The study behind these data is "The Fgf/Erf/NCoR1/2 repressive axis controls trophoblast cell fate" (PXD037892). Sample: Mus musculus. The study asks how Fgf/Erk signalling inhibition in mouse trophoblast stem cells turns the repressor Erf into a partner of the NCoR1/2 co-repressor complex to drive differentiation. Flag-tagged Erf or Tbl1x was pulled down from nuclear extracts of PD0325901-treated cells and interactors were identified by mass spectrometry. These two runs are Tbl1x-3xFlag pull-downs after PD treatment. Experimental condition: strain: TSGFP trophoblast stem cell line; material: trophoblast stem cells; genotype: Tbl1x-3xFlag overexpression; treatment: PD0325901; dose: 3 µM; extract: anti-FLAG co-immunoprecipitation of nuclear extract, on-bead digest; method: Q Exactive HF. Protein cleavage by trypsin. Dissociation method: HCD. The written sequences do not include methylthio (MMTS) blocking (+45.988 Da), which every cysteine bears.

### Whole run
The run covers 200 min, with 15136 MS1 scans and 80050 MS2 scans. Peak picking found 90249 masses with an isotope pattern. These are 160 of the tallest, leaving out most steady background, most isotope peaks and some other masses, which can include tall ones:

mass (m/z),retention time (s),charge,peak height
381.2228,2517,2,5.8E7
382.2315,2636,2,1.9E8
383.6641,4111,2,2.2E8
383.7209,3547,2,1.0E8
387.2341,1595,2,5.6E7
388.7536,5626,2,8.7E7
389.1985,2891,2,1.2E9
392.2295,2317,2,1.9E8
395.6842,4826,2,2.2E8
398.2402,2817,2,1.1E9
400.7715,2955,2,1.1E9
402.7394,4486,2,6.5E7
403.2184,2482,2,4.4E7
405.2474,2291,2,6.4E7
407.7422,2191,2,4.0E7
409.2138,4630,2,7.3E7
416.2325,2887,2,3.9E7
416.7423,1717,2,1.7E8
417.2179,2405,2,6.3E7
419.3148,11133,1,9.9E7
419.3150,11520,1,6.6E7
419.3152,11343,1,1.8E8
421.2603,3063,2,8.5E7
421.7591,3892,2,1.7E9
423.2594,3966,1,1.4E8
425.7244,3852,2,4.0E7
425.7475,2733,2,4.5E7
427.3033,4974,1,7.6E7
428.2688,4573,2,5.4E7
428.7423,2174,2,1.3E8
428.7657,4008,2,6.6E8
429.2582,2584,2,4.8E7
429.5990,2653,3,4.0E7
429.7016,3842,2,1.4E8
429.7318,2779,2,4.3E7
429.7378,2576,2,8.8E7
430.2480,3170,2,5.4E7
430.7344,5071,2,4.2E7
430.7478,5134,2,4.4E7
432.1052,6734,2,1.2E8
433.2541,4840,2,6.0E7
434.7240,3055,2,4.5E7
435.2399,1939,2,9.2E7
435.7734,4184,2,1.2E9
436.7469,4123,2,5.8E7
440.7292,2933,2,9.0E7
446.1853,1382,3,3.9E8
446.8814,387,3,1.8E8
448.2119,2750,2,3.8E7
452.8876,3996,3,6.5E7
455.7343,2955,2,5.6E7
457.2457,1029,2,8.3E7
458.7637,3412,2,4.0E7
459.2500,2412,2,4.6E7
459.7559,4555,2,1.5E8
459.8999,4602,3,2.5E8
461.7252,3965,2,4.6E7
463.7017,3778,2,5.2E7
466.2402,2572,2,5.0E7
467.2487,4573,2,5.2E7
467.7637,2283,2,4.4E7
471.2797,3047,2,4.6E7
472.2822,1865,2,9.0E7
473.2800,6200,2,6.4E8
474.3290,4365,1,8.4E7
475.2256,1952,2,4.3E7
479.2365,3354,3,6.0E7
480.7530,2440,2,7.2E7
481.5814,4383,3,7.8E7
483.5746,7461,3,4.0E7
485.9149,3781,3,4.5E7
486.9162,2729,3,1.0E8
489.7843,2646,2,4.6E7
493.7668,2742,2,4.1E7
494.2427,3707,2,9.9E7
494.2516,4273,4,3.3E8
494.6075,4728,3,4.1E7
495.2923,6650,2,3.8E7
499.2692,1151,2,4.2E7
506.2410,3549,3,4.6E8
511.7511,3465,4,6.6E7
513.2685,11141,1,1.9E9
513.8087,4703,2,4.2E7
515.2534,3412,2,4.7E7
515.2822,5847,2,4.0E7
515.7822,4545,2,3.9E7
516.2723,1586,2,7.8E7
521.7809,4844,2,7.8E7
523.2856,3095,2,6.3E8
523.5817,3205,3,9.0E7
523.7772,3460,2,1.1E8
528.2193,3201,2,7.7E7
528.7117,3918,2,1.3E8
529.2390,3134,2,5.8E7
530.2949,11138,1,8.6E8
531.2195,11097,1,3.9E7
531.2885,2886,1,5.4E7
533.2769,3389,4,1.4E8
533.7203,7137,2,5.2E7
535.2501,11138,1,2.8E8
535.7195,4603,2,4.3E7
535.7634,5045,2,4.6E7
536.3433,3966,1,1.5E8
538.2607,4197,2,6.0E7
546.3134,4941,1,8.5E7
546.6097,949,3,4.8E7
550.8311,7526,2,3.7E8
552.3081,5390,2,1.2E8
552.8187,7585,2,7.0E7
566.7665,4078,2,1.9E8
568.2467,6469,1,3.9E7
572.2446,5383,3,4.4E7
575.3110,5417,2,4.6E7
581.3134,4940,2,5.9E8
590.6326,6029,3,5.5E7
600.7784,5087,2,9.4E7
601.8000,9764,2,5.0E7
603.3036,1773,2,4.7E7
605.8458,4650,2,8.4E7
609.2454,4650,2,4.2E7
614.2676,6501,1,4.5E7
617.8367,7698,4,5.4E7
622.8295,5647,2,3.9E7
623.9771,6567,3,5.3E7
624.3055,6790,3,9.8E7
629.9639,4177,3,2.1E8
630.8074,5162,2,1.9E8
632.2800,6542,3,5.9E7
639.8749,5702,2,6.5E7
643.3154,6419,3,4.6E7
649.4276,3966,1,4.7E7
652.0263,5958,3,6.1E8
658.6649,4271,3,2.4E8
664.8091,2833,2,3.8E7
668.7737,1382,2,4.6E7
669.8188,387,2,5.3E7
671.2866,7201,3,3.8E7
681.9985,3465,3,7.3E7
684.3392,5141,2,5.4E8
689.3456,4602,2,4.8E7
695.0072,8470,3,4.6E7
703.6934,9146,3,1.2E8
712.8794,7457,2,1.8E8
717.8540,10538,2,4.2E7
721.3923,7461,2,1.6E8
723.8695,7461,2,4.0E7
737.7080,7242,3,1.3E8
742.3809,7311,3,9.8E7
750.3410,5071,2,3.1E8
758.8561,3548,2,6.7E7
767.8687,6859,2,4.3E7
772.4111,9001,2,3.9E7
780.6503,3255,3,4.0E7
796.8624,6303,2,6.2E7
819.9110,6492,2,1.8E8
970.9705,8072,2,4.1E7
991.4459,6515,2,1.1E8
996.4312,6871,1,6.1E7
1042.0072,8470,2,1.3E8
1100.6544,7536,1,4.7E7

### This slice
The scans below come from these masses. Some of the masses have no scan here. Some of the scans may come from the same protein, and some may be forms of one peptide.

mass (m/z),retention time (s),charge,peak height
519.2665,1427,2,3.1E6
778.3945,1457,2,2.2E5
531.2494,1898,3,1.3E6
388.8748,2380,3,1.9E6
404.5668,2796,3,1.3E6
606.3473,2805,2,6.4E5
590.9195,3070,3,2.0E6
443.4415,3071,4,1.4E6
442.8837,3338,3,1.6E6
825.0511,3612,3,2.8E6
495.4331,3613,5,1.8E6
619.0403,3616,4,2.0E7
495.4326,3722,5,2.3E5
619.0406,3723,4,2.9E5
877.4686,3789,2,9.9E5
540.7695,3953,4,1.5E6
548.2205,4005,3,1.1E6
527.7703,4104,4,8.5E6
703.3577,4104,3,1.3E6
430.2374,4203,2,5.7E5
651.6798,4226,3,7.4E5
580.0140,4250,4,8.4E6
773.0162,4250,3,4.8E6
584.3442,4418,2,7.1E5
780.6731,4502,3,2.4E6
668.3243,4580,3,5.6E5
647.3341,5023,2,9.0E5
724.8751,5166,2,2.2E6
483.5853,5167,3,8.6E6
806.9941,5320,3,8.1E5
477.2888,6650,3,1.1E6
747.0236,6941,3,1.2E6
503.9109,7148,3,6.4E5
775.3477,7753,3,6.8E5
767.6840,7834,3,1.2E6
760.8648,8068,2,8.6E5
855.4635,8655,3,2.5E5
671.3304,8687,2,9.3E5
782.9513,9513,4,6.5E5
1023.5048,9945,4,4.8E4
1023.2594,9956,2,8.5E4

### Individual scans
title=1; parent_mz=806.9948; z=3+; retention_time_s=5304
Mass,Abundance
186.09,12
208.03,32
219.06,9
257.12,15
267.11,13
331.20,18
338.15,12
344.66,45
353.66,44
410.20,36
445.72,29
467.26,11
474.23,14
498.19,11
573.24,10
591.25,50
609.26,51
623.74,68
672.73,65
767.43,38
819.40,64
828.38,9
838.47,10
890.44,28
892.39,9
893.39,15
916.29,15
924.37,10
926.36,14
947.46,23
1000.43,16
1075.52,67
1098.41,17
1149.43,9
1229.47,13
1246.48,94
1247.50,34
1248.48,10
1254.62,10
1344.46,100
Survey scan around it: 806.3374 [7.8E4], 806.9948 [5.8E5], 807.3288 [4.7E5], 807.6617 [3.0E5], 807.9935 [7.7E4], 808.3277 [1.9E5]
Best candidate: HEAPSSPLAGQPCGDDQNAS(ph)PSK
Reliability: 0.98
Peak assignments:
* 331.20 = y3+
* 498.19 = y4+
* 926.36 = y8+
* 1098.41 = y10+
* 1344.46 = y12+
* 672.73 = y12++
* 267.11 = b2+
* 338.15 = b3+
* 609.26 = b6+
* 353.66 = b7++
* 819.40 = b8+
* 410.20 = b8++
* 890.44 = b9+
* 445.72 = b9++
* 947.46 = b10+
* 474.23 = b10++
* 1075.52 = b11+
* 828.38 = y8-H3PO4+
* 1000.43 = y10-H3PO4+
* 1149.43 = y11-H3PO4+
* 1246.48 = y12-H3PO4+
* 623.74 = y12-H3PO4++
* 591.25 = b6-H2O+
* 344.66 = b7-H2O++
* 186.09 = internal GQ
* 257.12 = internal AGQ
* 467.26 = internal PLAGQ

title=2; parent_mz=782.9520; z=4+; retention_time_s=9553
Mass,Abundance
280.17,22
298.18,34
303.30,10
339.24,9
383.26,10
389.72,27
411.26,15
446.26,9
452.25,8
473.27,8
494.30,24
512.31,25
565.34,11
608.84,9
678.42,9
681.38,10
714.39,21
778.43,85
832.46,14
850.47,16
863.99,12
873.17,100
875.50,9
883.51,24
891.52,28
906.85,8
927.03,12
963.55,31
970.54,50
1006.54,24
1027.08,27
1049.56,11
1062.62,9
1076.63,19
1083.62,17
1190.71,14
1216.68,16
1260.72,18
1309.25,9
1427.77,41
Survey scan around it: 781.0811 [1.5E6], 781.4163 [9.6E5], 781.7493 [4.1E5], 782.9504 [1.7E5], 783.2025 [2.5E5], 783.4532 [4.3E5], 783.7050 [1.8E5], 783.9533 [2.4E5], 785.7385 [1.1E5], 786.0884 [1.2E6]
Best candidate: PSLLTPPGSILISSPIKPNPLDLPQLQHR
Reliability: 0.99
Peak assignments:
* 681.38 = y5+
* 778.43 = y6+
* 389.72 = y6++
* 891.52 = y7+
* 446.26 = y7++
* 1006.54 = y8+
* 1216.68 = y10+
* 608.84 = y10++
* 1427.77 = y12+
* 714.39 = y12++
* 883.51 = y15++
* 927.03 = y16++
* 970.54 = y17++
* 1027.08 = y18++
* 1083.62 = y19++
* 1260.72 = y23++
* 1309.25 = y24++
* 873.17 = y24+++
* 906.85 = y25+++
* 298.18 = b3+
* 411.26 = b4+
* 512.31 = b5+
* 850.47 = b9+
* 963.55 = b10+
* 1076.63 = b11+
* 280.17 = b3-H2O+
* 494.30 = b5-H2O+
* 832.46 = b9-H2O+
* 383.26 = a4+
* 339.24 = internal PIK
* 452.25 = internal PPGSI
* 565.34 = internal PPGSIL

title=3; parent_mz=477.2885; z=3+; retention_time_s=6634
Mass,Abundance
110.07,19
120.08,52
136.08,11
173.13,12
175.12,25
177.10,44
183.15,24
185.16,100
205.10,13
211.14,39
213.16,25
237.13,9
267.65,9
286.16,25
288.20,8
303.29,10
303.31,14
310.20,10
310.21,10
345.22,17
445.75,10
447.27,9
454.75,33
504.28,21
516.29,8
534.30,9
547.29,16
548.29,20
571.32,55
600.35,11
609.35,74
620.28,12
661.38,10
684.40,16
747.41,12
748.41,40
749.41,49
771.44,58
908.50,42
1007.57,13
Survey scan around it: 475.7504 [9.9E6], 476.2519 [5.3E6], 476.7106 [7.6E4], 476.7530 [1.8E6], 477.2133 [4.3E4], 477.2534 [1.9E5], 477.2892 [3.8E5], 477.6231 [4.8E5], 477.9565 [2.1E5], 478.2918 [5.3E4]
Best candidate: VLPLVHSLPEGLR
Reliability: 0.99
Peak assignments:
* 175.12 = y1+
* 288.20 = y2+
* 345.22 = y3+
* 571.32 = y5+
* 286.16 = y5++
* 684.40 = y6+
* 771.44 = y7+
* 908.50 = y8+
* 454.75 = y8++
* 1007.57 = y9+
* 504.28 = y9++
* 609.35 = y11++
* 213.16 = b2+
* 310.21 = b3+
* 445.75 = y8-H2O++
* 600.35 = y11-H2O++
* 185.16 = a2+
* 183.15 = internal LP-CO
* 211.14 = internal LP
* 237.13 = internal VH
* 447.27 = internal PLVH
* 534.30 = internal PLVHS
* 110.07 = H immonium

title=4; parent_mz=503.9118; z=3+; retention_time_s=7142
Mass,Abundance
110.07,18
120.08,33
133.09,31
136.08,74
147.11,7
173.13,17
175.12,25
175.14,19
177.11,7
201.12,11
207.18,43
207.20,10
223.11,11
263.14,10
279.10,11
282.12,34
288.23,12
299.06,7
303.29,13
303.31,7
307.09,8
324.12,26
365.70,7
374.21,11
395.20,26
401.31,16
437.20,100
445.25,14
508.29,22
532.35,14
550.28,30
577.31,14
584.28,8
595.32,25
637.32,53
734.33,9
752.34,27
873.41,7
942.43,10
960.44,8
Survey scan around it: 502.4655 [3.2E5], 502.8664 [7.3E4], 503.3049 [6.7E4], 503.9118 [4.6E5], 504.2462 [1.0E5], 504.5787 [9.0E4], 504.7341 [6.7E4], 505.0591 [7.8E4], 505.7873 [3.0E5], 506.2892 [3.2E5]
Best candidate: SGHILSYDSLICR
Reliability: 0.99
Peak assignments:
* 175.12 = y1+
* 324.12 = y2+
* 437.20 = y3+
* 550.28 = y4+
* 637.32 = y5+
* 752.34 = y6+
* 282.12 = b3+
* 395.20 = b4+
* 508.29 = b5+
* 595.32 = b6+
* 873.41 = b8+
* 960.44 = b9+
* 307.09 = y2-NH3+
* 734.33 = y6-H2O+
* 577.31 = b6-H2O+
* 942.43 = b9-H2O+
* 173.13 = internal LS-CO
* 201.12 = internal LS
* 279.10 = internal YD
* 110.07 = H immonium
* 136.08 = Y immonium

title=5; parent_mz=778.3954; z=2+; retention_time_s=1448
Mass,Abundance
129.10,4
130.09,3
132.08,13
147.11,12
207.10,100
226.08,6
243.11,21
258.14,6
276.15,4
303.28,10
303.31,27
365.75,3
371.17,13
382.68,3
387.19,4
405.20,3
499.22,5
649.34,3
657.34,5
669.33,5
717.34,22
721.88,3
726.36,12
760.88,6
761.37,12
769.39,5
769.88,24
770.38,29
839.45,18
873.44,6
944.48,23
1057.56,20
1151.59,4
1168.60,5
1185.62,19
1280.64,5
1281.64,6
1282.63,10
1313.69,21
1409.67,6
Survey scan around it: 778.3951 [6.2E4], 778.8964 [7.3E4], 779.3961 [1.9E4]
Best candidate: NQQQIARPSQEEK
Reliability: 0.99
Peak assignments:
* 147.11 = y1+
* 276.15 = y2+
* 405.20 = y3+
* 717.34 = y6+
* 873.44 = y7+
* 944.48 = y8+
* 1057.56 = y9+
* 1185.62 = y10+
* 1313.69 = y11+
* 657.34 = y11++
* 243.11 = b2+
* 371.17 = b3+
* 499.22 = b4+
* 839.45 = b7+
* 1151.59 = b10+
* 1280.64 = b11+
* 1409.67 = b12+
* 129.10 = y1-H2O+
* 130.09 = y1-NH3+
* 258.14 = y2-H2O+
* 387.19 = y3-H2O+
* 1168.60 = y10-NH3+
* 226.08 = b2-NH3+
* 769.39 = precursor-H2O++
* 769.88 = precursor-NH3++
* 770.38 = precursor-NH3++ iso1
* 1281.64 = b11+ iso1

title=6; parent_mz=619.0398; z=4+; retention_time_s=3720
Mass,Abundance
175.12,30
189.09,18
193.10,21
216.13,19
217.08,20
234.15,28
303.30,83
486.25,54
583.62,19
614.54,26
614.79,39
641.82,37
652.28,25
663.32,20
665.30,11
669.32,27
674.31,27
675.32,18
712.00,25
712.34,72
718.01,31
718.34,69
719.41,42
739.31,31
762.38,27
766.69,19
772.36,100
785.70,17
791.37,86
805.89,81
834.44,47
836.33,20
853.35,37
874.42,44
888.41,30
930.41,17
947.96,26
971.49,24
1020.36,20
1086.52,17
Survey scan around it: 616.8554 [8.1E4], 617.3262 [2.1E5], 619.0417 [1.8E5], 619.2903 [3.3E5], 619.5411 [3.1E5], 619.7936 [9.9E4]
Best candidate: TGYEQFHSGPSPVDHDSLESKR
Reliability: 0.99
Peak assignments:
* 175.12 = y1+
* 719.41 = y6+
* 834.44 = y7+
* 971.49 = y8+
* 486.25 = y8++
* 1086.52 = y9+
* 641.82 = y11++
* 762.38 = y14++
* 805.89 = y15++
* 874.42 = y16++
* 947.96 = y17++
* 718.01 = y19+++
* 772.36 = y20+++
* 791.37 = y21+++
* 614.54 = precursor-H2O++++
* 614.79 = precursor-NH3++++
* 189.09 = internal ES-CO
* 216.13 = internal SK
* 217.08 = internal ES
* 718.34 = y19+++ iso1

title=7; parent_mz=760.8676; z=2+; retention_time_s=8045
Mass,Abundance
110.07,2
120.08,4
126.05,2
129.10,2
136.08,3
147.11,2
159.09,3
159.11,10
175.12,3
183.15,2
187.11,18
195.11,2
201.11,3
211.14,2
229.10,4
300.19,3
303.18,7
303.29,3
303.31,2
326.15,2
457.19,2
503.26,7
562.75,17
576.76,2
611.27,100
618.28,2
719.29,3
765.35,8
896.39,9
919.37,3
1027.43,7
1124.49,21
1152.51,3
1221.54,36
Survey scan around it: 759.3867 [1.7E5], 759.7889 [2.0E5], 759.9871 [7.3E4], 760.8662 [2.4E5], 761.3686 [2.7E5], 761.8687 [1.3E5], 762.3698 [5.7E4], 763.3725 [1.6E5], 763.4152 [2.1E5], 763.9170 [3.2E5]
Best candidate: SVIPPMMFDAEQR
Reliability: 0.99
Peak assignments:
* 175.12 = y1+
* 303.18 = y2+
* 503.26 = y4+
* 618.28 = y5+
* 765.35 = y6+
* 896.39 = y7+
* 1027.43 = y8+
* 1124.49 = y9+
* 562.75 = y9++
* 1221.54 = y10+
* 611.27 = y10++
* 187.11 = b2+
* 300.19 = b3+
* 159.11 = a2+
* 183.15 = internal IP-CO
* 195.11 = internal PP
* 201.11 = internal PM-CO
* 211.14 = internal IP
* 229.10 = internal PM
* 326.15 = internal PPM
* 457.19 = internal PPMM
* 719.29 = internal PPMMFD
* 120.08 = F immonium

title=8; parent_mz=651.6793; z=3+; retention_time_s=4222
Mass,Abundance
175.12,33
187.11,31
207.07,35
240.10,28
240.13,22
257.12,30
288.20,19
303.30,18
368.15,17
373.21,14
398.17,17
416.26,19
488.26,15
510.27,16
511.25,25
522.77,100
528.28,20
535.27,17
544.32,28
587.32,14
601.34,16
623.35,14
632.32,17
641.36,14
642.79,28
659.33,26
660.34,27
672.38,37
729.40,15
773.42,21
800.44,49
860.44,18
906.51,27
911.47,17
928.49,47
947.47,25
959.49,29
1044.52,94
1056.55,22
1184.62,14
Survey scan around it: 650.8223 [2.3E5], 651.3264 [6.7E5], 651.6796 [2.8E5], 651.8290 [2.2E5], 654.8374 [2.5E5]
Best candidate: QASQLLQQQQQQQQLR
Reliability: 0.99
Peak assignments:
* 175.12 = y1+
* 288.20 = y2+
* 416.26 = y3+
* 544.32 = y4+
* 672.38 = y5+
* 800.44 = y6+
* 928.49 = y7+
* 1056.55 = y8+
* 1184.62 = y9+
* 528.28 = b5+
* 641.36 = b6+
* 911.47 = y7-NH3+
* 398.17 = b4-NH3+
* 510.27 = b5-H2O+
* 511.25 = b5-NH3+
* 623.35 = b6-H2O+

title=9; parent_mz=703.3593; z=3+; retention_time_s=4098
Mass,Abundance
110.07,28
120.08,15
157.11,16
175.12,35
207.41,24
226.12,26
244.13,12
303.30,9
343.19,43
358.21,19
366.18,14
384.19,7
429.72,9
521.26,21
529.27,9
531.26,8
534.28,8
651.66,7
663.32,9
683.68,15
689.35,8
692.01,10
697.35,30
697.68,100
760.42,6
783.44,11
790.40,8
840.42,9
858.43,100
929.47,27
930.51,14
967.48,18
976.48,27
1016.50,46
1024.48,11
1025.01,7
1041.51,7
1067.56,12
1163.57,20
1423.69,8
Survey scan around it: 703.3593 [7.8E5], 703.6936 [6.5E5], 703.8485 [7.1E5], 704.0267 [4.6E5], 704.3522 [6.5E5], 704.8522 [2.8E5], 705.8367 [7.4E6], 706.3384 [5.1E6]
Best candidate: RPSLLSEFHPGSDRPQER
Reliability: 0.90
Peak assignments:
* 175.12 = y1+
* 529.27 = y4+
* 343.19 = y5++
* 1041.51 = y9+
* 521.26 = y9++
* 663.32 = y11++
* 976.48 = y17++
* 783.44 = b7+
* 930.51 = b8+
* 1067.56 = b9+
* 534.28 = b9++
* 1423.69 = b13+
* 790.40 = b14++
* 967.48 = b17++
* 157.11 = y1-H2O+
* 1024.48 = y9-NH3+
* 697.35 = precursor-H2O+++
* 697.68 = precursor-NH3+++
* 226.12 = internal PQ
* 110.07 = H immonium
* 120.08 = F immonium
Looks chimeric with: GSVFSAPSASGTPNK, charge 2, m/z 703.85; its peaks: b3+ 244.13, y3+ 358.21, y9+ 858.43, y10+ 929.47, y11+ 1016.50, y12+ 1163.57

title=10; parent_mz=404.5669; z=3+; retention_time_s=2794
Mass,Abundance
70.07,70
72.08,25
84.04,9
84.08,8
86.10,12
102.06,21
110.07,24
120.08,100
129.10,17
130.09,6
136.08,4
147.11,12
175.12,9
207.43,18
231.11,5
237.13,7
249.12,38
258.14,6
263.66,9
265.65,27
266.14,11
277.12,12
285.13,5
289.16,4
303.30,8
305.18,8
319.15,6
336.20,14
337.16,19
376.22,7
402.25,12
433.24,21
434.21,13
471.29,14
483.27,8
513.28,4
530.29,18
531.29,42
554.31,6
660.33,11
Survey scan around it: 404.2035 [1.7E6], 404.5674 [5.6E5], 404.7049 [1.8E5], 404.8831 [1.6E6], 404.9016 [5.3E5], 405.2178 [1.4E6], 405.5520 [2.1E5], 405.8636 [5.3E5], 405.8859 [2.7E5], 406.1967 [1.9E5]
Best candidate: HAQPPPLPVQK
Reliability: 0.99
Peak assignments:
* 147.11 = y1+
* 471.29 = y4+
* 337.16 = b3+
* 434.21 = b4+
* 266.14 = b5++
* 129.10 = y1-H2O+
* 130.09 = y1-NH3+
* 258.14 = y2-NH3+
* 319.15 = b3-H2O+
* 70.07 = P immonium
* 72.08 = V immonium
* 84.04 = Q-NH3 immonium
* 84.08 = K-NH3 immonium
* 86.10 = L/I immonium
* 110.07 = H immonium
Looks chimeric with: VVHFAEPGAGTK, charge 3, m/z 404.88; its peaks: y3+ 305.18, b3+ 336.20, y4+ 376.22, y5+ 433.24, b4+ 483.27, y6+ 530.29, b5+ 554.31

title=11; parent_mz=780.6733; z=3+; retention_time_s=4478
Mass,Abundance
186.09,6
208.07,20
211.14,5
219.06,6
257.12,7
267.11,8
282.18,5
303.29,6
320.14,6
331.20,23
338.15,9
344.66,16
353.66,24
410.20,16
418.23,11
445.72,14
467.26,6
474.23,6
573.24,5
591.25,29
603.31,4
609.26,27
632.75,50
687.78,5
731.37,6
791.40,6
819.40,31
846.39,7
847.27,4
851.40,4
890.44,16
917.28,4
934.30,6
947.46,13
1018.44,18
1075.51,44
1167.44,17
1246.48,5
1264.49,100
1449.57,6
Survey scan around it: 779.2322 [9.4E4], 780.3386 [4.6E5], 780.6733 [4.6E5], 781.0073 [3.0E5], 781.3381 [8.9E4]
Best candidate: HEAPSSPLAGQPCGDDQNASPSK via the M+1 peak
Reliability: 0.99
Peak assignments:
* 331.20 = y3+
* 418.23 = y4+
* 603.31 = y6+
* 731.37 = y7+
* 846.39 = y8+
* 1018.44 = y10+
* 1167.44 = y11+
* 1264.49 = y12+
* 632.75 = y12++
* 1449.57 = y14+
* 267.11 = b2+
* 338.15 = b3+
* 609.26 = b6+
* 353.66 = b7++
* 819.40 = b8+
* 410.20 = b8++
* 890.44 = b9+
* 445.72 = b9++
* 947.46 = b10+
* 474.23 = b10++
* 1075.51 = b11+
* 1246.48 = y12-H2O+
* 687.78 = y13-H2O++
* 320.14 = b3-H2O+
* 591.25 = b6-H2O+
* 344.66 = b7-H2O++
* 791.40 = a8+
* 186.09 = internal GQ
* 211.14 = internal PL
* 257.12 = internal AGQ
* 282.18 = internal PLA
* 467.26 = internal PLAGQ

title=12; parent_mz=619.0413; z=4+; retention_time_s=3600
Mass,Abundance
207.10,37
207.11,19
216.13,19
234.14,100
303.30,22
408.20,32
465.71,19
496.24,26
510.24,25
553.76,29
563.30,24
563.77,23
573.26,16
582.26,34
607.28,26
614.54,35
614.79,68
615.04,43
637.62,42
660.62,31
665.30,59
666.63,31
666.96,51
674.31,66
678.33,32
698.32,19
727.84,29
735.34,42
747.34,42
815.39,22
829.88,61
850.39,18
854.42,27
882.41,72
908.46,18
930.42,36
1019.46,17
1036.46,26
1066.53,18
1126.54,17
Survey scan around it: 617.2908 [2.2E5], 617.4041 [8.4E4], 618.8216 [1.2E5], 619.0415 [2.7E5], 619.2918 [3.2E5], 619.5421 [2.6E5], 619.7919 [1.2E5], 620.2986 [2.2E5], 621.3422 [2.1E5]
Best candidate: RTGYEQFHSGPSPVDHDSLESK
Reliability: 0.99
Peak assignments:
* 234.14 = y2+
* 563.30 = y5+
* 678.33 = y6+
* 815.39 = y7+
* 408.20 = y7++
* 930.42 = y8+
* 465.71 = y8++
* 1126.54 = y10+
* 563.77 = y10++
* 727.84 = y14++
* 607.28 = b5+
* 735.34 = b6+
* 882.41 = b7+
* 1019.46 = b8+
* 510.24 = b8++
* 553.76 = b9++
* 582.26 = b10++
* 674.31 = b12++
* 829.88 = b15++
* 637.62 = b17+++
* 666.63 = b18+++
* 747.34 = b20+++
* 216.13 = y2-H2O+
* 573.26 = b10-H2O++
* 665.30 = b12-H2O++
* 854.42 = a7+
* 614.54 = precursor-H2O++++
* 614.79 = precursor-NH3++++
* 496.24 = internal PSPVD
* 615.04 = precursor-NH3++++ iso1
* 666.96 = b18+++ iso1

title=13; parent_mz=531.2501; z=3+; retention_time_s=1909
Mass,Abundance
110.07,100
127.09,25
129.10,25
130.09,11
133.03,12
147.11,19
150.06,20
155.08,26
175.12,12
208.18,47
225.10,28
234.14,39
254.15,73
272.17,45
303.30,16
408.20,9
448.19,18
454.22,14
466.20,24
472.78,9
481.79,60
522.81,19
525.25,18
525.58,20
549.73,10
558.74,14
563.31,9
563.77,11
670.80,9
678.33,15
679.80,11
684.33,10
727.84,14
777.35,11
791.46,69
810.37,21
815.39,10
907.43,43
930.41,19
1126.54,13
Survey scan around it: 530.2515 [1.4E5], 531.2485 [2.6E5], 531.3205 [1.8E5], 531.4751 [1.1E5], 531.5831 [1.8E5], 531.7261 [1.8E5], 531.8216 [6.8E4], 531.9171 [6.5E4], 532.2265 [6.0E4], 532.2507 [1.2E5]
Compared with scan 12, the neutral mass is about 881.41 Da lighter. The peaks in common include scan 12's y5+, y6+, y7+, y7++, y8+, y10+, y10++ and y14++.
Best candidate: HSGPSPVDHDSLESK
Reliability: 0.99
Peak assignments:
* 147.11 = y1+
* 234.14 = y2+
* 563.31 = y5+
* 678.33 = y6+
* 815.39 = y7+
* 408.20 = y7++
* 930.41 = y8+
* 1126.54 = y10+
* 563.77 = y10++
* 684.33 = y13++
* 727.84 = y14++
* 225.10 = b2+
* 466.20 = b5+
* 777.35 = b8+
* 558.74 = b11++
* 679.80 = b13++
* 129.10 = y1-H2O+
* 130.09 = y1-NH3+
* 448.19 = b5-H2O+
* 549.73 = b11-H2O++
* 670.80 = b13-H2O++
* 525.25 = precursor-H2O+++
* 525.58 = precursor-NH3+++
* 127.09 = internal GP-CO
* 155.08 = internal GP
* 110.07 = H immonium

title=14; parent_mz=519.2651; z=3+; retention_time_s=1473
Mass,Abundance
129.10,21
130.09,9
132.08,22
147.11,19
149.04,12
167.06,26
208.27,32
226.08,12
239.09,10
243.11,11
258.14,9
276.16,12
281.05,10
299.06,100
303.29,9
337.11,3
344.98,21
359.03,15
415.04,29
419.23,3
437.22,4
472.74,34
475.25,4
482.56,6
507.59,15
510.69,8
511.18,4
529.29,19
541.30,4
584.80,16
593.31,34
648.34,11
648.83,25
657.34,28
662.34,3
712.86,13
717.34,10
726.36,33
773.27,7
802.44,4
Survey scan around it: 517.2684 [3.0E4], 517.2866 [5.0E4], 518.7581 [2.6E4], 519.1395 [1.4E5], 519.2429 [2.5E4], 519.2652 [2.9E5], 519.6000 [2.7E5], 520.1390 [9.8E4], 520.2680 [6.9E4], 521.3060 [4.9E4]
Same neutral mass as scan 5, in a different charge state and at about the same time. Recurring here: scan 5's b2+, y1+, y2+, y6+ and y11++.
Best candidate: NQQQIARPSQEEK
Reliability: 0.99
Peak assignments:
* 147.11 = y1+
* 276.16 = y2+
* 717.34 = y6+
* 437.22 = y7++
* 472.74 = y8++
* 529.29 = y9++
* 593.31 = y10++
* 657.34 = y11++
* 243.11 = b2+
* 129.10 = y1-H2O+
* 130.09 = y1-NH3+
* 258.14 = y2-H2O+
* 584.80 = y10-NH3++
* 648.34 = y11-H2O++
* 648.83 = y11-NH3++
* 712.86 = y12-NH3++
* 226.08 = b2-NH3+

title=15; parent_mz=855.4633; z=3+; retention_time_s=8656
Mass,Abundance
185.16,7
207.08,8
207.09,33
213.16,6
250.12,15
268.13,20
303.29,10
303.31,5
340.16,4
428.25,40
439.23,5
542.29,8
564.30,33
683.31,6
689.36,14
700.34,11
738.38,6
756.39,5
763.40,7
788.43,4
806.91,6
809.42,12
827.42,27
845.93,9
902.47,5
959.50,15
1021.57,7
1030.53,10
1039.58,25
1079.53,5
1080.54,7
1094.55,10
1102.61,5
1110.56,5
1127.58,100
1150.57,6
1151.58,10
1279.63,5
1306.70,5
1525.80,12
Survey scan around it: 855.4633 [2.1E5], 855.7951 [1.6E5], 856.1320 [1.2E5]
Best candidate: VLPSGSVAGSLAPSTLPAGNVFNPPSK
Reliability: 0.90
Peak assignments:
* 428.25 = y4+
* 542.29 = y5+
* 689.36 = y6+
* 788.43 = y7+
* 902.47 = y8+
* 959.50 = y9+
* 1030.53 = y10+
* 1127.58 = y11+
* 564.30 = y11++
* 1525.80 = y15+
* 763.40 = y15++
* 213.16 = b2+
* 1039.58 = b12+
* 1110.56 = y11-NH3+
* 1021.57 = b12-H2O+
* 1306.70 = b15-H2O+
* 185.16 = a2+
* 340.16 = internal PAGN
* 439.23 = internal PAGNV

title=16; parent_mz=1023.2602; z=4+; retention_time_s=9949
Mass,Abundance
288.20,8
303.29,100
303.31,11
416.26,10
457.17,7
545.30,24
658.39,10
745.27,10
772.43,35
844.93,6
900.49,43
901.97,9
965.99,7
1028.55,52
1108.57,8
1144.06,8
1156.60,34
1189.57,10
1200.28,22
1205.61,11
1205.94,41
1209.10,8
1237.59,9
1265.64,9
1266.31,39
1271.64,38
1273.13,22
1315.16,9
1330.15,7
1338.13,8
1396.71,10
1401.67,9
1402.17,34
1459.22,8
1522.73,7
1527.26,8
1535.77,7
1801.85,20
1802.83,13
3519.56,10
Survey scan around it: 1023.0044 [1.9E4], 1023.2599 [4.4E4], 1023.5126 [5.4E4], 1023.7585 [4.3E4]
Best candidate: EM(ox)PTPQLSHVSESVNNSIFHQIAEQLQQQNLEQLR via the M+1 peak
Reliability: 0.75
Could also be: EMP(ox)TPQLSHVSESVNNSIFHQIAEQLQQQNLEQLR via the M+1 peak (0.05); something unlisted (0.20)
These differ only in where the modification sits.
Peak assignments (first sequence):
* 288.20 = y2+
* 416.26 = y3+
* 545.30 = y4+
* 658.39 = y5+
* 772.43 = y6+
* 900.49 = y7+
* 1028.55 = y8+
* 1156.60 = y9+
* 1205.61 = y31+++
* 1271.64 = y33+++
* 457.17 = b4-H2O+
* 1237.59 = b22-H2O++
* 1338.13 = b24-NH3++
* 1401.67 = b25-H2O++
* 1402.17 = b25-NH3++
* 1522.73 = b27-NH3++
* 1205.94 = y31+++ iso1

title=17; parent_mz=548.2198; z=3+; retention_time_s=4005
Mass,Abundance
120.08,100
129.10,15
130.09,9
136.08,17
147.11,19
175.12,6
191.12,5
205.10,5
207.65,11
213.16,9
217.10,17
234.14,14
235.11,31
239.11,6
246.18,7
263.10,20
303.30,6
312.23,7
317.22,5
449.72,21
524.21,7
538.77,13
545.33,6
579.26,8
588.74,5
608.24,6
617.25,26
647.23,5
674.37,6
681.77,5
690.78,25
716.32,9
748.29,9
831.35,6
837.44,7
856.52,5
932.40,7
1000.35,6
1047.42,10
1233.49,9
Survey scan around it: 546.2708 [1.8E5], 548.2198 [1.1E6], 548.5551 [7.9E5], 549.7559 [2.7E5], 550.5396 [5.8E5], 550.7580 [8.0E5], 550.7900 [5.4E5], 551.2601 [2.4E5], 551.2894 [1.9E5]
Best candidate: FDFGEDSEHSEESK
Reliability: 0.99
Peak assignments:
* 147.11 = y1+
* 234.14 = y2+
* 579.26 = y5+
* 716.32 = y6+
* 932.40 = y8+
* 1047.42 = y9+
* 524.21 = y9++
* 588.74 = y10++
* 1233.49 = y11+
* 617.25 = y11++
* 690.78 = y12++
* 748.29 = y13++
* 263.10 = b2+
* 129.10 = y1-H2O+
* 130.09 = y1-NH3+
* 608.24 = y11-H2O++
* 681.77 = y12-H2O++
* 235.11 = a2+
* 205.10 = internal FG
* 120.08 = F immonium

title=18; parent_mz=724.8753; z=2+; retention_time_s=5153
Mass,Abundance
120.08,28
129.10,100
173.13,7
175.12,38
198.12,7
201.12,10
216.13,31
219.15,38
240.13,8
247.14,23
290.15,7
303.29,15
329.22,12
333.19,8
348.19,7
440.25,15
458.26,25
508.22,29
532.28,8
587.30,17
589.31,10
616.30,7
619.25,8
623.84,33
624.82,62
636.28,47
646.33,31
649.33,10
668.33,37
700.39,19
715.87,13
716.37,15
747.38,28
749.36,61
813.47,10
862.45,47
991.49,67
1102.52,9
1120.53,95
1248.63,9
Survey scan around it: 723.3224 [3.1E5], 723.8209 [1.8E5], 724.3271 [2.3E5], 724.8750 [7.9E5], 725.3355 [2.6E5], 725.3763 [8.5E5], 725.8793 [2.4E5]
Best candidate: LSKEELIQSMDR
Reliability: 0.99
Peak assignments:
* 175.12 = y1+
* 290.15 = y2+
* 508.22 = y4+
* 636.28 = y5+
* 749.36 = y6+
* 862.45 = y7+
* 991.49 = y8+
* 1120.53 = y9+
* 1248.63 = y10+
* 624.82 = y10++
* 668.33 = y11++
* 201.12 = b2+
* 329.22 = b3+
* 458.26 = b4+
* 587.30 = b5+
* 700.39 = b6+
* 813.47 = b7+
* 619.25 = y5-NH3+
* 1102.52 = y9-H2O+
* 616.30 = y10-NH3++
* 440.25 = b4-H2O+
* 173.13 = a2+
* 715.87 = precursor-H2O++
* 716.37 = precursor-NH3++
* 198.12 = internal SK-H2O
* 216.13 = internal SK

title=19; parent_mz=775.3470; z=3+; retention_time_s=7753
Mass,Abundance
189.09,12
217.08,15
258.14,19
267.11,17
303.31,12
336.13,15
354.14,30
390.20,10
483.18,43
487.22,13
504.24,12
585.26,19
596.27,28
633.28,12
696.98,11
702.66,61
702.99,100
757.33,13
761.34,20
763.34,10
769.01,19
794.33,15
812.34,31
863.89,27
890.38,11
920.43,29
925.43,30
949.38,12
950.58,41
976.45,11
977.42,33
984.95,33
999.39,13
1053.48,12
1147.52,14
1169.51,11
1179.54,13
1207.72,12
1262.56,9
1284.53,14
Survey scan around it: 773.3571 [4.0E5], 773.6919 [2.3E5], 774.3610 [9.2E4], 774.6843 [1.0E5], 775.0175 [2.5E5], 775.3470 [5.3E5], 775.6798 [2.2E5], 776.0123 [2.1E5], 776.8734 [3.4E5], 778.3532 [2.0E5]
Best candidate: SEHEISEIIDGLSEQENNEK plus an aluminium ion in place of three protons (+23.958 Da), site not determined
Reliability: 0.90
Peak assignments:
* 390.20 = y3+
* 504.24 = y4+
* 633.28 = y5+
* 761.34 = y6+
* 890.38 = y7+
* 977.42 = y8+
* 1147.52 = y10+
* 1262.56 = y11+
* 217.08 = b2+
* 354.14 = b3+
* 483.18 = b4+
* 596.27 = b5+
* 949.38 = b8+
* 258.14 = y2-H2O+
* 487.22 = y4-NH3+
* 336.13 = b3-H2O+
* 189.09 = a2+

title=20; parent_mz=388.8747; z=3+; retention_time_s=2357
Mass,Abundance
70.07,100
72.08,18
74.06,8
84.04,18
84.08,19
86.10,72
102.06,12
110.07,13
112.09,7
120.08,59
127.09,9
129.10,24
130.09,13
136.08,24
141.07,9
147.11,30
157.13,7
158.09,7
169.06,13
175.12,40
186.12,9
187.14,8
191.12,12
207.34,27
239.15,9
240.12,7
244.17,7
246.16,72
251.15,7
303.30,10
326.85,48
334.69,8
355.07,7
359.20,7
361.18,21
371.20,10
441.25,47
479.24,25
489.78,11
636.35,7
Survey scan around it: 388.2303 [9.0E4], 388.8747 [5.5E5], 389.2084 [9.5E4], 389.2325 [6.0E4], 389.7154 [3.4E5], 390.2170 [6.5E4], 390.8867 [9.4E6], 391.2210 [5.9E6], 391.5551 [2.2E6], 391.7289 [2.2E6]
Best candidate: EGPGRPPLDAR
Reliability: 0.99
Peak assignments:
* 175.12 = y1+
* 246.16 = y2+
* 361.18 = y3+
* 334.69 = y6++
* 441.25 = y8++
* 489.78 = y9++
* 326.85 = y9+++
* 158.09 = y1-NH3+
* 169.06 = b2-H2O+
* 479.24 = b5-H2O+
* 240.12 = b5-H2O++
* 102.06 = a1+
* 70.07 = P immonium
* 84.04 = E-H2O immonium
* 86.10 = L/I immonium
* 112.09 = R-NH3 immonium

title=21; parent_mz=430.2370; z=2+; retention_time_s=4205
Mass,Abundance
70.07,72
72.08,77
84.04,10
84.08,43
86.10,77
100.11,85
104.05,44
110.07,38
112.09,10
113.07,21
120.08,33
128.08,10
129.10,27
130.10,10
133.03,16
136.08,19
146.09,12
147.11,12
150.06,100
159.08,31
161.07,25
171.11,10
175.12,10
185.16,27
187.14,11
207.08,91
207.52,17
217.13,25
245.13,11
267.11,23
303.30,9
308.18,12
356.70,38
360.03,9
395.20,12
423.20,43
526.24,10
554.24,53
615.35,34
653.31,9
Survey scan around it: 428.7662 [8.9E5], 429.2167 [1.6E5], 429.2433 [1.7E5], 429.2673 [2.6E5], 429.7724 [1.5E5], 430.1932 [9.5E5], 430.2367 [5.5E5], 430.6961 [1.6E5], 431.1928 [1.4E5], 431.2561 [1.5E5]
Best candidate: FPPIETR
Reliability: 0.70
Could also be: something unlisted (0.30)
Peak assignments:
* 175.12 = y1+
* 615.35 = y5+
* 308.18 = y5++
* 356.70 = y6++
* 245.13 = b2+
* 217.13 = a2+
* 70.07 = P immonium
* 84.04 = E-H2O immonium
* 86.10 = L/I immonium
* 112.09 = R-NH3 immonium
* 120.08 = F immonium

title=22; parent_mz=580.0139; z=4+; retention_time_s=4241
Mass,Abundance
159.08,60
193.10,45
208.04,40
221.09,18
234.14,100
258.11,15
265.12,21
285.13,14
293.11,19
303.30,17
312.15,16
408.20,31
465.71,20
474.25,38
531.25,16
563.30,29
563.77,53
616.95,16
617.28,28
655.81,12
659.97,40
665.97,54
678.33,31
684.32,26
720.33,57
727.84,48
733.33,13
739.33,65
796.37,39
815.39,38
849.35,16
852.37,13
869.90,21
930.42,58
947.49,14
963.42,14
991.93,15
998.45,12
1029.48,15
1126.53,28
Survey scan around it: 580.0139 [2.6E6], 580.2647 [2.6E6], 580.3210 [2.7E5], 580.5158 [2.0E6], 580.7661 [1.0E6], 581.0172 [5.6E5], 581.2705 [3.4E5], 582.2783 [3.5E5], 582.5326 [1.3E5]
Relative to scan 6, this peptide measures about 156.10 Da lighter. Moved by the same mass, divided by the ion's charge: scan 6's y6+ to 563.30 (y5+ here), y7+ to 678.33 (y6+ here), y8+ to 815.39 (y7+ here), y8++ to 408.20 (y7++ here), y9+ to 930.42 (y8+ here).
Best candidate: TGYEQFHSGPSPVDHDSLESK
Reliability: 0.99
Peak assignments:
* 234.14 = y2+
* 563.30 = y5+
* 678.33 = y6+
* 815.39 = y7+
* 408.20 = y7++
* 930.42 = y8+
* 465.71 = y8++
* 1029.48 = y9+
* 1126.53 = y10+
* 563.77 = y10++
* 655.81 = y12++
* 684.32 = y13++
* 727.84 = y14++
* 796.37 = y15++
* 531.25 = y15+++
* 869.90 = y16++
* 998.45 = y18++
* 665.97 = y18+++
* 720.33 = y19+++
* 739.33 = y20+++
* 159.08 = b2+
* 193.10 = internal GY-CO
* 221.09 = internal GY
* 258.11 = internal EQ
* 265.12 = internal YE-CO
* 285.13 = internal FH
* 293.11 = internal YE
* 312.15 = internal PVD

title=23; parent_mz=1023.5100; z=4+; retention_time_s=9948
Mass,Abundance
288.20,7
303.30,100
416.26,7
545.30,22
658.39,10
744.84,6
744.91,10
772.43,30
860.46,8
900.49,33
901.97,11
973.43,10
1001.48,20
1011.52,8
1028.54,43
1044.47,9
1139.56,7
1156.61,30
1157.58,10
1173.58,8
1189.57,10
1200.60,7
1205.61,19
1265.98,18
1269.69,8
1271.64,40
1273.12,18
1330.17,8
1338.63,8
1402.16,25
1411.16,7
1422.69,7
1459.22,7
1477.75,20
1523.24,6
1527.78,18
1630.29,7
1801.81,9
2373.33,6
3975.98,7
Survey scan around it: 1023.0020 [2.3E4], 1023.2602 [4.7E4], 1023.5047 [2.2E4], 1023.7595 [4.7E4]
Best candidate: EM(ox)PTPQLSHVSESVNNSIFHQIAEQ(deam)LQQQNLEQLR via the M+1 peak
Reliability: 0.35
Could also be: EM(ox)PTPQLSHVSESVNNSIFHQIAEQLQQQNLEQLR via the M+2 peak (0.25); EM(ox)PTPQLSHVSESVNN(deam)SIFHQIAEQLQQQNLEQLR via the M+1 peak (0.10); EM(ox)PTPQLSHVSESVN(deam)NSIFHQIAEQLQQQNLEQLR via the M+1 peak (0.10); something unlisted (0.20)
A deamidated peptide is hard to tell from a heavier isotope of the unmodified one.
Peak assignments (first sequence):
* 288.20 = y2+
* 416.26 = y3+
* 545.30 = y4+
* 658.39 = y5+
* 772.43 = y6+
* 900.49 = y7+
* 1028.54 = y8+
* 1156.61 = y9+
* 1269.69 = y10+
* 1527.78 = y12+
* 1477.75 = y25++
* 1173.58 = y30+++
* 1411.16 = b25++
* 1011.52 = y8-NH3+
* 1630.29 = y28-H2O++
* 1273.12 = b23-H2O++
* 1402.16 = b25-H2O++

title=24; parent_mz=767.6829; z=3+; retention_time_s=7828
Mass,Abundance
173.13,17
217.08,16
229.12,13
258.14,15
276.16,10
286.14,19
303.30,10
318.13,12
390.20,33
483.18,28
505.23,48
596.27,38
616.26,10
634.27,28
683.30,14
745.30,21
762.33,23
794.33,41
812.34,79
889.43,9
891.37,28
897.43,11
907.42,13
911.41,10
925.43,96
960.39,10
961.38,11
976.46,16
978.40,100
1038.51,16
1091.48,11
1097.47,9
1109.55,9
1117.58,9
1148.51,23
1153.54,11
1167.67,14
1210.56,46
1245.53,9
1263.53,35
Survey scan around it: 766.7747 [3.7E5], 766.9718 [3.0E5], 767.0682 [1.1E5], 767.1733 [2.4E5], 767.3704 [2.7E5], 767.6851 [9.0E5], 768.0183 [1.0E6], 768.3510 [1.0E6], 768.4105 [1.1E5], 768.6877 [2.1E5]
Compared with scan 19, this peptide measures about 22.99 Da lighter. Recurring here: that scan's b2+, b4+, b5+ and y3+.
Best candidate: SEHEISEIIDGLSEQEN(deam)NEK
Reliability: 0.90
Could also be: SEHEISEIIDGLSEQENN(deam)EK (0.05)
These differ only in where the modification sits.
Peak assignments (first sequence):
* 276.16 = y2+
* 390.20 = y3+
* 505.23 = y4+
* 634.27 = y5+
* 762.33 = y6+
* 891.37 = y7+
* 978.40 = y8+
* 1091.48 = y9+
* 1148.51 = y10+
* 1263.53 = y11+
* 217.08 = b2+
* 483.18 = b4+
* 596.27 = b5+
* 683.30 = b6+
* 812.34 = b7+
* 925.43 = b8+
* 1038.51 = b9+
* 1153.54 = b10+
* 1210.56 = b11+
* 258.14 = y2-H2O+
* 616.26 = y5-H2O+
* 745.30 = y6-NH3+
* 960.39 = y8-H2O+
* 961.38 = y8-NH3+
* 1245.53 = y11-H2O+
* 794.33 = b7-H2O+
* 907.42 = b8-H2O+
* 897.43 = a8+
* 229.12 = internal ID
* 286.14 = internal IDG

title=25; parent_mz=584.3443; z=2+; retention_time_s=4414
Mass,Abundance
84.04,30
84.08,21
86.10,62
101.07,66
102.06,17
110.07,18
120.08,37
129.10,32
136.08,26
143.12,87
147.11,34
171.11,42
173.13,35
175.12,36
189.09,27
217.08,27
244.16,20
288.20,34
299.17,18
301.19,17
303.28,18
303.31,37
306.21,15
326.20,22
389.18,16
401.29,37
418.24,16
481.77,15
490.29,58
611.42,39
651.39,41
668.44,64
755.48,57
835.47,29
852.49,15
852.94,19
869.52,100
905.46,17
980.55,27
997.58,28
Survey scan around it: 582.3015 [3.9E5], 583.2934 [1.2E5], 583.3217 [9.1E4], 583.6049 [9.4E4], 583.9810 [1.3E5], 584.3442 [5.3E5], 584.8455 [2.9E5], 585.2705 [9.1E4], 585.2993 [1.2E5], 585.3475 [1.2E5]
Best candidate: no reliable match

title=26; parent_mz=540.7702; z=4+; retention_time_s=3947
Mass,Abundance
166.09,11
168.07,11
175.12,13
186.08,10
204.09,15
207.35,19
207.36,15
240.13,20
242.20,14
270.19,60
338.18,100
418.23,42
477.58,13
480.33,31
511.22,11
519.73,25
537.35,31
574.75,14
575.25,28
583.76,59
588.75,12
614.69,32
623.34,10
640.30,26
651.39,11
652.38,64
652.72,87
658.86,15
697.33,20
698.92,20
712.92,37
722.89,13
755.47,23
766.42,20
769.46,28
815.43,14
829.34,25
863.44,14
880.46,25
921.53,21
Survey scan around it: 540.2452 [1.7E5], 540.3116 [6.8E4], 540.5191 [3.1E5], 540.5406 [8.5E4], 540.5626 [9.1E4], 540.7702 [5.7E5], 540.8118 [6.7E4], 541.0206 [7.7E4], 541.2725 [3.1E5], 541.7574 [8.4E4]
Best candidate: RIPLGNDNIQQEGDRDYR via the M+1 peak
Reliability: 0.99
Peak assignments:
* 175.12 = y1+
* 338.18 = y2+
* 519.73 = y8++
* 583.76 = y9++
* 640.30 = y10++
* 697.33 = y11++
* 270.19 = b2+
* 480.33 = b4+
* 537.35 = b5+
* 651.39 = b6+
* 766.42 = b7+
* 880.46 = b8+
* 511.22 = y8-NH3++
* 574.75 = y9-H2O++
* 575.25 = y9-NH3++
* 863.44 = b8-NH3+
* 242.20 = a2+

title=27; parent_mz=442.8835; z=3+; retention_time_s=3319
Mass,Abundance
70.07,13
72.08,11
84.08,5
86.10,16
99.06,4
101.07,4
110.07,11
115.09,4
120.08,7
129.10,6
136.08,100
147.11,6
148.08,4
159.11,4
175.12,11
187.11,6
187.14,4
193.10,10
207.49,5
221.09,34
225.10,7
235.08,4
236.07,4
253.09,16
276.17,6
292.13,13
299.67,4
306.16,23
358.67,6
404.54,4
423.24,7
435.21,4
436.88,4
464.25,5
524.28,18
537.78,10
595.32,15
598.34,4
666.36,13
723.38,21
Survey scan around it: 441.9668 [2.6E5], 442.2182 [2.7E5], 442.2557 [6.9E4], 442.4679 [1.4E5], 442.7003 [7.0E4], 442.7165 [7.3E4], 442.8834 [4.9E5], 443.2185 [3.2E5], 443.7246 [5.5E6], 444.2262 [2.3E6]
Best candidate: DHFGRPPVDMR
Reliability: 0.90
Peak assignments:
* 175.12 = y1+
* 306.16 = y2+
* 464.25 = y8++
* 537.78 = y9++
* 404.54 = y10+++
* 253.09 = b2+
* 235.08 = b2-H2O+
* 225.10 = a2+
* 436.88 = precursor-H2O+++
* 70.07 = P immonium
* 72.08 = V immonium
* 110.07 = H immonium
* 120.08 = F immonium
Looks chimeric with: YGAATFTR, charge 2, m/z 443.73; its peaks: b2+ 221.09, y2+ 276.17, b3+ 292.13, y3+ 423.24, y4+ 524.28, y5+ 595.32, y6+ 666.36, y7+ 723.38

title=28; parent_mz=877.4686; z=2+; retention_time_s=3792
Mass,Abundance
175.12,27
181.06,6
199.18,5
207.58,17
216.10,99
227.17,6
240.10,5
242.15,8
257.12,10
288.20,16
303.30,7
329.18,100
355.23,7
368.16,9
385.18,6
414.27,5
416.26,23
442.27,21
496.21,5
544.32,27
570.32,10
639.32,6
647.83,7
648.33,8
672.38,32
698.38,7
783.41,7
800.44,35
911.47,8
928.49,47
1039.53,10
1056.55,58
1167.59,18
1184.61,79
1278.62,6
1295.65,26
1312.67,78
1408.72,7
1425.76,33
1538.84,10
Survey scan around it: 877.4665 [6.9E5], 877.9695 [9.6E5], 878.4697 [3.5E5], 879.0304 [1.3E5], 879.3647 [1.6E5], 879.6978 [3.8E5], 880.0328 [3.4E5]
Compared with scan 8, this peptide measures about 199.09 Da lighter. Recurring here: that scan's y2+, y3+, y4+, y5+, y6+, y7+, y8+ and y9+. Shifted by that mass: scan 8's b5+ to 329.18 (b3+ here), b6+ to 442.27 (b4+ here).
Best candidate: SQLLQQQQQQQQLR
Reliability: 0.99
Peak assignments:
* 175.12 = y1+
* 288.20 = y2+
* 416.26 = y3+
* 544.32 = y4+
* 672.38 = y5+
* 800.44 = y6+
* 928.49 = y7+
* 1056.55 = y8+
* 1184.61 = y9+
* 1312.67 = y10+
* 1425.76 = y11+
* 1538.84 = y12+
* 216.10 = b2+
* 329.18 = b3+
* 442.27 = b4+
* 570.32 = b5+
* 698.38 = b6+
* 783.41 = y6-NH3+
* 911.47 = y7-NH3+
* 1039.53 = y8-NH3+
* 1167.59 = y9-NH3+
* 1295.65 = y10-NH3+
* 1408.72 = y11-NH3+
* 414.27 = a4+
* 199.18 = internal LL-CO
* 227.17 = internal LL
* 242.15 = internal QL
* 257.12 = internal QQ
* 355.23 = internal QLL
* 385.18 = internal QQQ

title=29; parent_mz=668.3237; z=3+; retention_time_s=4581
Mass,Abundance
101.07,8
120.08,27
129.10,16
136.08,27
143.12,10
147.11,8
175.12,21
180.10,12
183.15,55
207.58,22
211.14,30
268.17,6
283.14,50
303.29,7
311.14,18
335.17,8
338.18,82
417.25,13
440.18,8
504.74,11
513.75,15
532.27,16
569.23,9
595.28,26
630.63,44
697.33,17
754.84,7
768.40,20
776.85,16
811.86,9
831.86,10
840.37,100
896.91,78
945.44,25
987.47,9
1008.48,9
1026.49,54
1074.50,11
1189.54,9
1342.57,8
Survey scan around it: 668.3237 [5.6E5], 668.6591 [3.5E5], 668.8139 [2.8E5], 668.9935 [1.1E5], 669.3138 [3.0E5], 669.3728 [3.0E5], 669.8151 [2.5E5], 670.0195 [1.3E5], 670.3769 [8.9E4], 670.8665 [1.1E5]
Best candidate: IPLGNDNIQQEGDRDYR
Reliability: 0.99
Peak assignments:
* 175.12 = y1+
* 338.18 = y2+
* 697.33 = y11++
* 754.84 = y12++
* 811.86 = y13++
* 840.37 = y14++
* 896.91 = y15++
* 945.44 = y16++
* 630.63 = y16+++
* 211.14 = b2+
* 831.86 = y14-NH3++
* 183.15 = a2+
* 268.17 = internal PLG
* 101.07 = Q immonium
* 136.08 = Y immonium

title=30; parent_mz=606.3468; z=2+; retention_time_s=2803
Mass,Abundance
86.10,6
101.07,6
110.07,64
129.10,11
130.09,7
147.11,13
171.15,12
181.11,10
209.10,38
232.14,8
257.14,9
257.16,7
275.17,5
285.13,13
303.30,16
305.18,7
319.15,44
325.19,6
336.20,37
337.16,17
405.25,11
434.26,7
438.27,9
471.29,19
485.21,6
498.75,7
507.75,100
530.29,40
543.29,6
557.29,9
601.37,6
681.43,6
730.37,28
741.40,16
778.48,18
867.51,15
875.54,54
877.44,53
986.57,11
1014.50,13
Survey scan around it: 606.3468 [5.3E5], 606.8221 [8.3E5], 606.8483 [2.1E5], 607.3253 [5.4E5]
Same neutral mass as scan 10, at another charge and at about the same time. The peaks in common include that scan's b3+, y1+ and y4+.
Best candidate: HAQPPPLPVQK
Reliability: 0.99
Peak assignments:
* 147.11 = y1+
* 275.17 = y2+
* 471.29 = y4+
* 681.43 = y6+
* 778.48 = y7+
* 875.54 = y8+
* 438.27 = y8++
* 209.10 = b2+
* 337.16 = b3+
* 741.40 = b7+
* 129.10 = y1-H2O+
* 130.09 = y1-NH3+
* 257.16 = y2-H2O+
* 986.57 = y9-NH3+
* 319.15 = b3-H2O+
* 181.11 = a2+
* 325.19 = internal PVQ
* 405.25 = internal PPPL
* 601.37 = internal PPPLPV
* 86.10 = L/I immonium
* 101.07 = Q immonium
* 110.07 = H immonium
Looks chimeric with: VVHFAEPGAGTK, charge 2, m/z 606.82; its peaks: y3+ 305.18, b3+ 336.20, y6+ 530.29, y8+ 730.37, y9+ 877.44, y10+ 1014.50

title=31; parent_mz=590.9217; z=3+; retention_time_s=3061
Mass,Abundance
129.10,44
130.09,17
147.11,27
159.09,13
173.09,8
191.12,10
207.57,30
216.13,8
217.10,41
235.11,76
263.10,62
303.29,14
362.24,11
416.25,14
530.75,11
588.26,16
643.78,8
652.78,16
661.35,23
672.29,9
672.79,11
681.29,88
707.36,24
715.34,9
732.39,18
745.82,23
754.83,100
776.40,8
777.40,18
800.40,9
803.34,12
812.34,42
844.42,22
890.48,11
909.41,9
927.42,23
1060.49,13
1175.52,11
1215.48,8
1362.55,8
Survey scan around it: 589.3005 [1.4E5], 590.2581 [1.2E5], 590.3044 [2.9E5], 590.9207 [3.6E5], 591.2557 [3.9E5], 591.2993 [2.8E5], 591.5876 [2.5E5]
Relative to scan 17, the neutral mass is about 128.11 Da heavier. The peaks in common include scan 17's b2+ and y1+. Shifted by that mass, divided by the ion's charge: scan 17's y5+ to 707.36 (y6+ here), y6+ to 844.42 (y7+ here), y8+ to 1060.49 (y9+ here), y9+ to 1175.52 (y10+ here), y9++ to 588.26 (y10++ here).
Best candidate: FDFGEDSEHSEESKK
Reliability: 0.99
Peak assignments:
* 147.11 = y1+
* 362.24 = y3+
* 707.36 = y6+
* 844.42 = y7+
* 1060.49 = y9+
* 530.75 = y9++
* 1175.52 = y10+
* 588.26 = y10++
* 652.78 = y11++
* 681.29 = y12++
* 754.83 = y13++
* 812.34 = y14++
* 263.10 = b2+
* 129.10 = y1-H2O+
* 130.09 = y1-NH3+
* 643.78 = y11-H2O++
* 672.29 = y12-H2O++
* 745.82 = y13-H2O++
* 803.34 = y14-H2O++
* 235.11 = a2+
* 216.13 = internal SK
* 672.79 = y12-H2O++ iso1

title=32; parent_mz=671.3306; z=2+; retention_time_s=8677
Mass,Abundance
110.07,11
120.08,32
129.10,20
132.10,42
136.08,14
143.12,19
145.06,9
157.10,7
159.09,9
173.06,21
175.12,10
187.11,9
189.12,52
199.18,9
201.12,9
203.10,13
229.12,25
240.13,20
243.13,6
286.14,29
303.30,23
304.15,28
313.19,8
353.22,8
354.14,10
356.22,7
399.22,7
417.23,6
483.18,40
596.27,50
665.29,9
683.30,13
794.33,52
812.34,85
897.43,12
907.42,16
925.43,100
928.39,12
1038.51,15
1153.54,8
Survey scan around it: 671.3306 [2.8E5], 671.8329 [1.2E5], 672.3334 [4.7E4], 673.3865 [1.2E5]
Relative to scan 24, the neutral mass is about 959.38 Da lighter. The peaks in common include scan 24's b4+, b5+, b6+, b7+, b8+, b9+ and b10+. Shifted by that mass: that scan's y9+ to 132.10 (y1+ here), y10+ to 189.12 (y2+ here), y11+ to 304.15 (y3+ here).
Best candidate: SEHEISEIIDGL
Reliability: 0.99
Peak assignments:
* 132.10 = y1+
* 189.12 = y2+
* 304.15 = y3+
* 417.23 = y4+
* 354.14 = b3+
* 483.18 = b4+
* 596.27 = b5+
* 683.30 = b6+
* 812.34 = b7+
* 925.43 = b8+
* 1038.51 = b9+
* 1153.54 = b10+
* 286.14 = y3-H2O+
* 399.22 = y4-H2O+
* 665.29 = b6-H2O+
* 794.33 = b7-H2O+
* 907.42 = b8-H2O+
* 897.43 = a8+
* 145.06 = internal DG-CO
* 173.06 = internal DG
* 201.12 = internal IS
* 229.12 = internal ID
* 243.13 = internal EI
* 356.22 = internal EII
* 110.07 = H immonium

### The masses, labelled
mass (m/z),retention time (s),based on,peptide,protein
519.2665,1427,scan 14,NQQQIARPSQEEK,a variant or close relative of Ncor1
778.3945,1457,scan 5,NQQQIARPSQEEK,a variant or close relative of Ncor1
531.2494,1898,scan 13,HSGPSPVDHDSLESK,a variant or close relative of Ncor1
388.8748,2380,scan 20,EGPGRPPLDAR,Scaf8
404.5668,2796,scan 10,HAQPPPLPVQK,Scaf8
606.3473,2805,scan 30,HAQPPPLPVQK,Scaf8
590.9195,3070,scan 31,FDFGEDSEHSEESKK,Scaf8
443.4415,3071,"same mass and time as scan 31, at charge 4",FDFGEDSEHSEESKK,Scaf8
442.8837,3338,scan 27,DHFGRPPVDMR,Scaf8
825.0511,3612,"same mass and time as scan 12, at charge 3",RTGYEQFHSGPSPVDHDSLESK,a variant or close relative of Ncor1
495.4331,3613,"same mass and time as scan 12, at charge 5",RTGYEQFHSGPSPVDHDSLESK,a variant or close relative of Ncor1
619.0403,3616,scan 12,RTGYEQFHSGPSPVDHDSLESK,a variant or close relative of Ncor1
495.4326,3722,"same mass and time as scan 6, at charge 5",TGYEQFHSGPSPVDHDSLESKR,a variant or close relative of Ncor1
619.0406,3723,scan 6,TGYEQFHSGPSPVDHDSLESKR,a variant or close relative of Ncor1
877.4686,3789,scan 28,SQLLQQQQQQQQLR,a variant or close relative of Ncor1
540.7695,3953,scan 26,RIPLGNDNIQQEGDRDYR via the M+1 peak,Scaf8
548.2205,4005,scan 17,FDFGEDSEHSEESK,Scaf8
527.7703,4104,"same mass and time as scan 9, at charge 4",RPSLLSEFHPGSDRPQER,Ncor1
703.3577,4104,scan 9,RPSLLSEFHPGSDRPQER,Ncor1
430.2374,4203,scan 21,FPPIETR (uncertain),"Scaf8, if the peptide is right"
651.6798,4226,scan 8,QASQLLQQQQQQQQLR,a variant or close relative of Ncor1
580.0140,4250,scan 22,TGYEQFHSGPSPVDHDSLESK,a variant or close relative of Ncor1
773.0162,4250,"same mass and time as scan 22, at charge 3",TGYEQFHSGPSPVDHDSLESK,a variant or close relative of Ncor1
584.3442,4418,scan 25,unknown,-
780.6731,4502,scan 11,HEAPSSPLAGQPCGDDQNASPSK via the M+1 peak,a variant or close relative of Ncor1
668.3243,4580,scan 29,IPLGNDNIQQEGDRDYR,Scaf8
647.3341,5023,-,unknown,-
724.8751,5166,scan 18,LSKEELIQSMDR,Ncor1
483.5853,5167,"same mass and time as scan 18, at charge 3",LSKEELIQSMDR,Ncor1
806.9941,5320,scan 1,HEAPSSPLAGQPCGDDQNAS(ph)PSK,a variant or close relative of Ncor1
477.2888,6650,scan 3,VLPLVHSLPEGLR,a variant or close relative of Ncor1
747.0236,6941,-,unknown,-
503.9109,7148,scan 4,SGHILSYDSLICR,a variant or close relative of Ncor1
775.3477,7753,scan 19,"SEHEISEIIDGLSEQENNEK and an aluminium ion in place of three protons (+23.958 Da), position not fixed by the fragments",Ncor1
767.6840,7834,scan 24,SEHEISEIIDGLSEQEN(deam)NEK (site uncertain),Ncor1
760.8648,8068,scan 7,SVIPPMMFDAEQR,Ncor1
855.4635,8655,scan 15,VLPSGSVAGSLAPSTLPAGNVFNPPSK,Scaf8
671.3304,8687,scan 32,SEHEISEIIDGL,Ncor1
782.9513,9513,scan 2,PSLLTPPGSILISSPIKPNPLDLPQLQHR,a variant or close relative of Ncor1
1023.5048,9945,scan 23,EM(ox)PTPQLSHVSESVNNSIFHQIAEQ(deam)LQQQNLEQLR via the M+1 peak (only a guess),"Scaf8, if the peptide is right"
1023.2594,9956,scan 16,EM(ox)PTPQLSHVSESVNNSIFHQIAEQLQQQNLEQLR via the M+1 peak (uncertain),"Scaf8, if the peptide is right"

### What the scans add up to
- Scans 1, 2, 3, 4, 5, 6, 7, 8, 9, 11, 12, 13, 14, 18, 19, 22, 24, 28 and 32: 16 peptides of Nuclear receptor corepressor 1 (Ncor1, Q60974) or of its close relatives.
- Scans 10, 15, 17, 20, 26, 27, 29, 30 and 31: 8 peptides of SR-related and CTD-associated factor 8 (Scaf8, Q6DID3). These scans cover residues 267-281, 736-762, 998-1015, 1045-1066 and 1219-1229 of its 1268 residues. Scans 16, 21 and 23 may belong here too.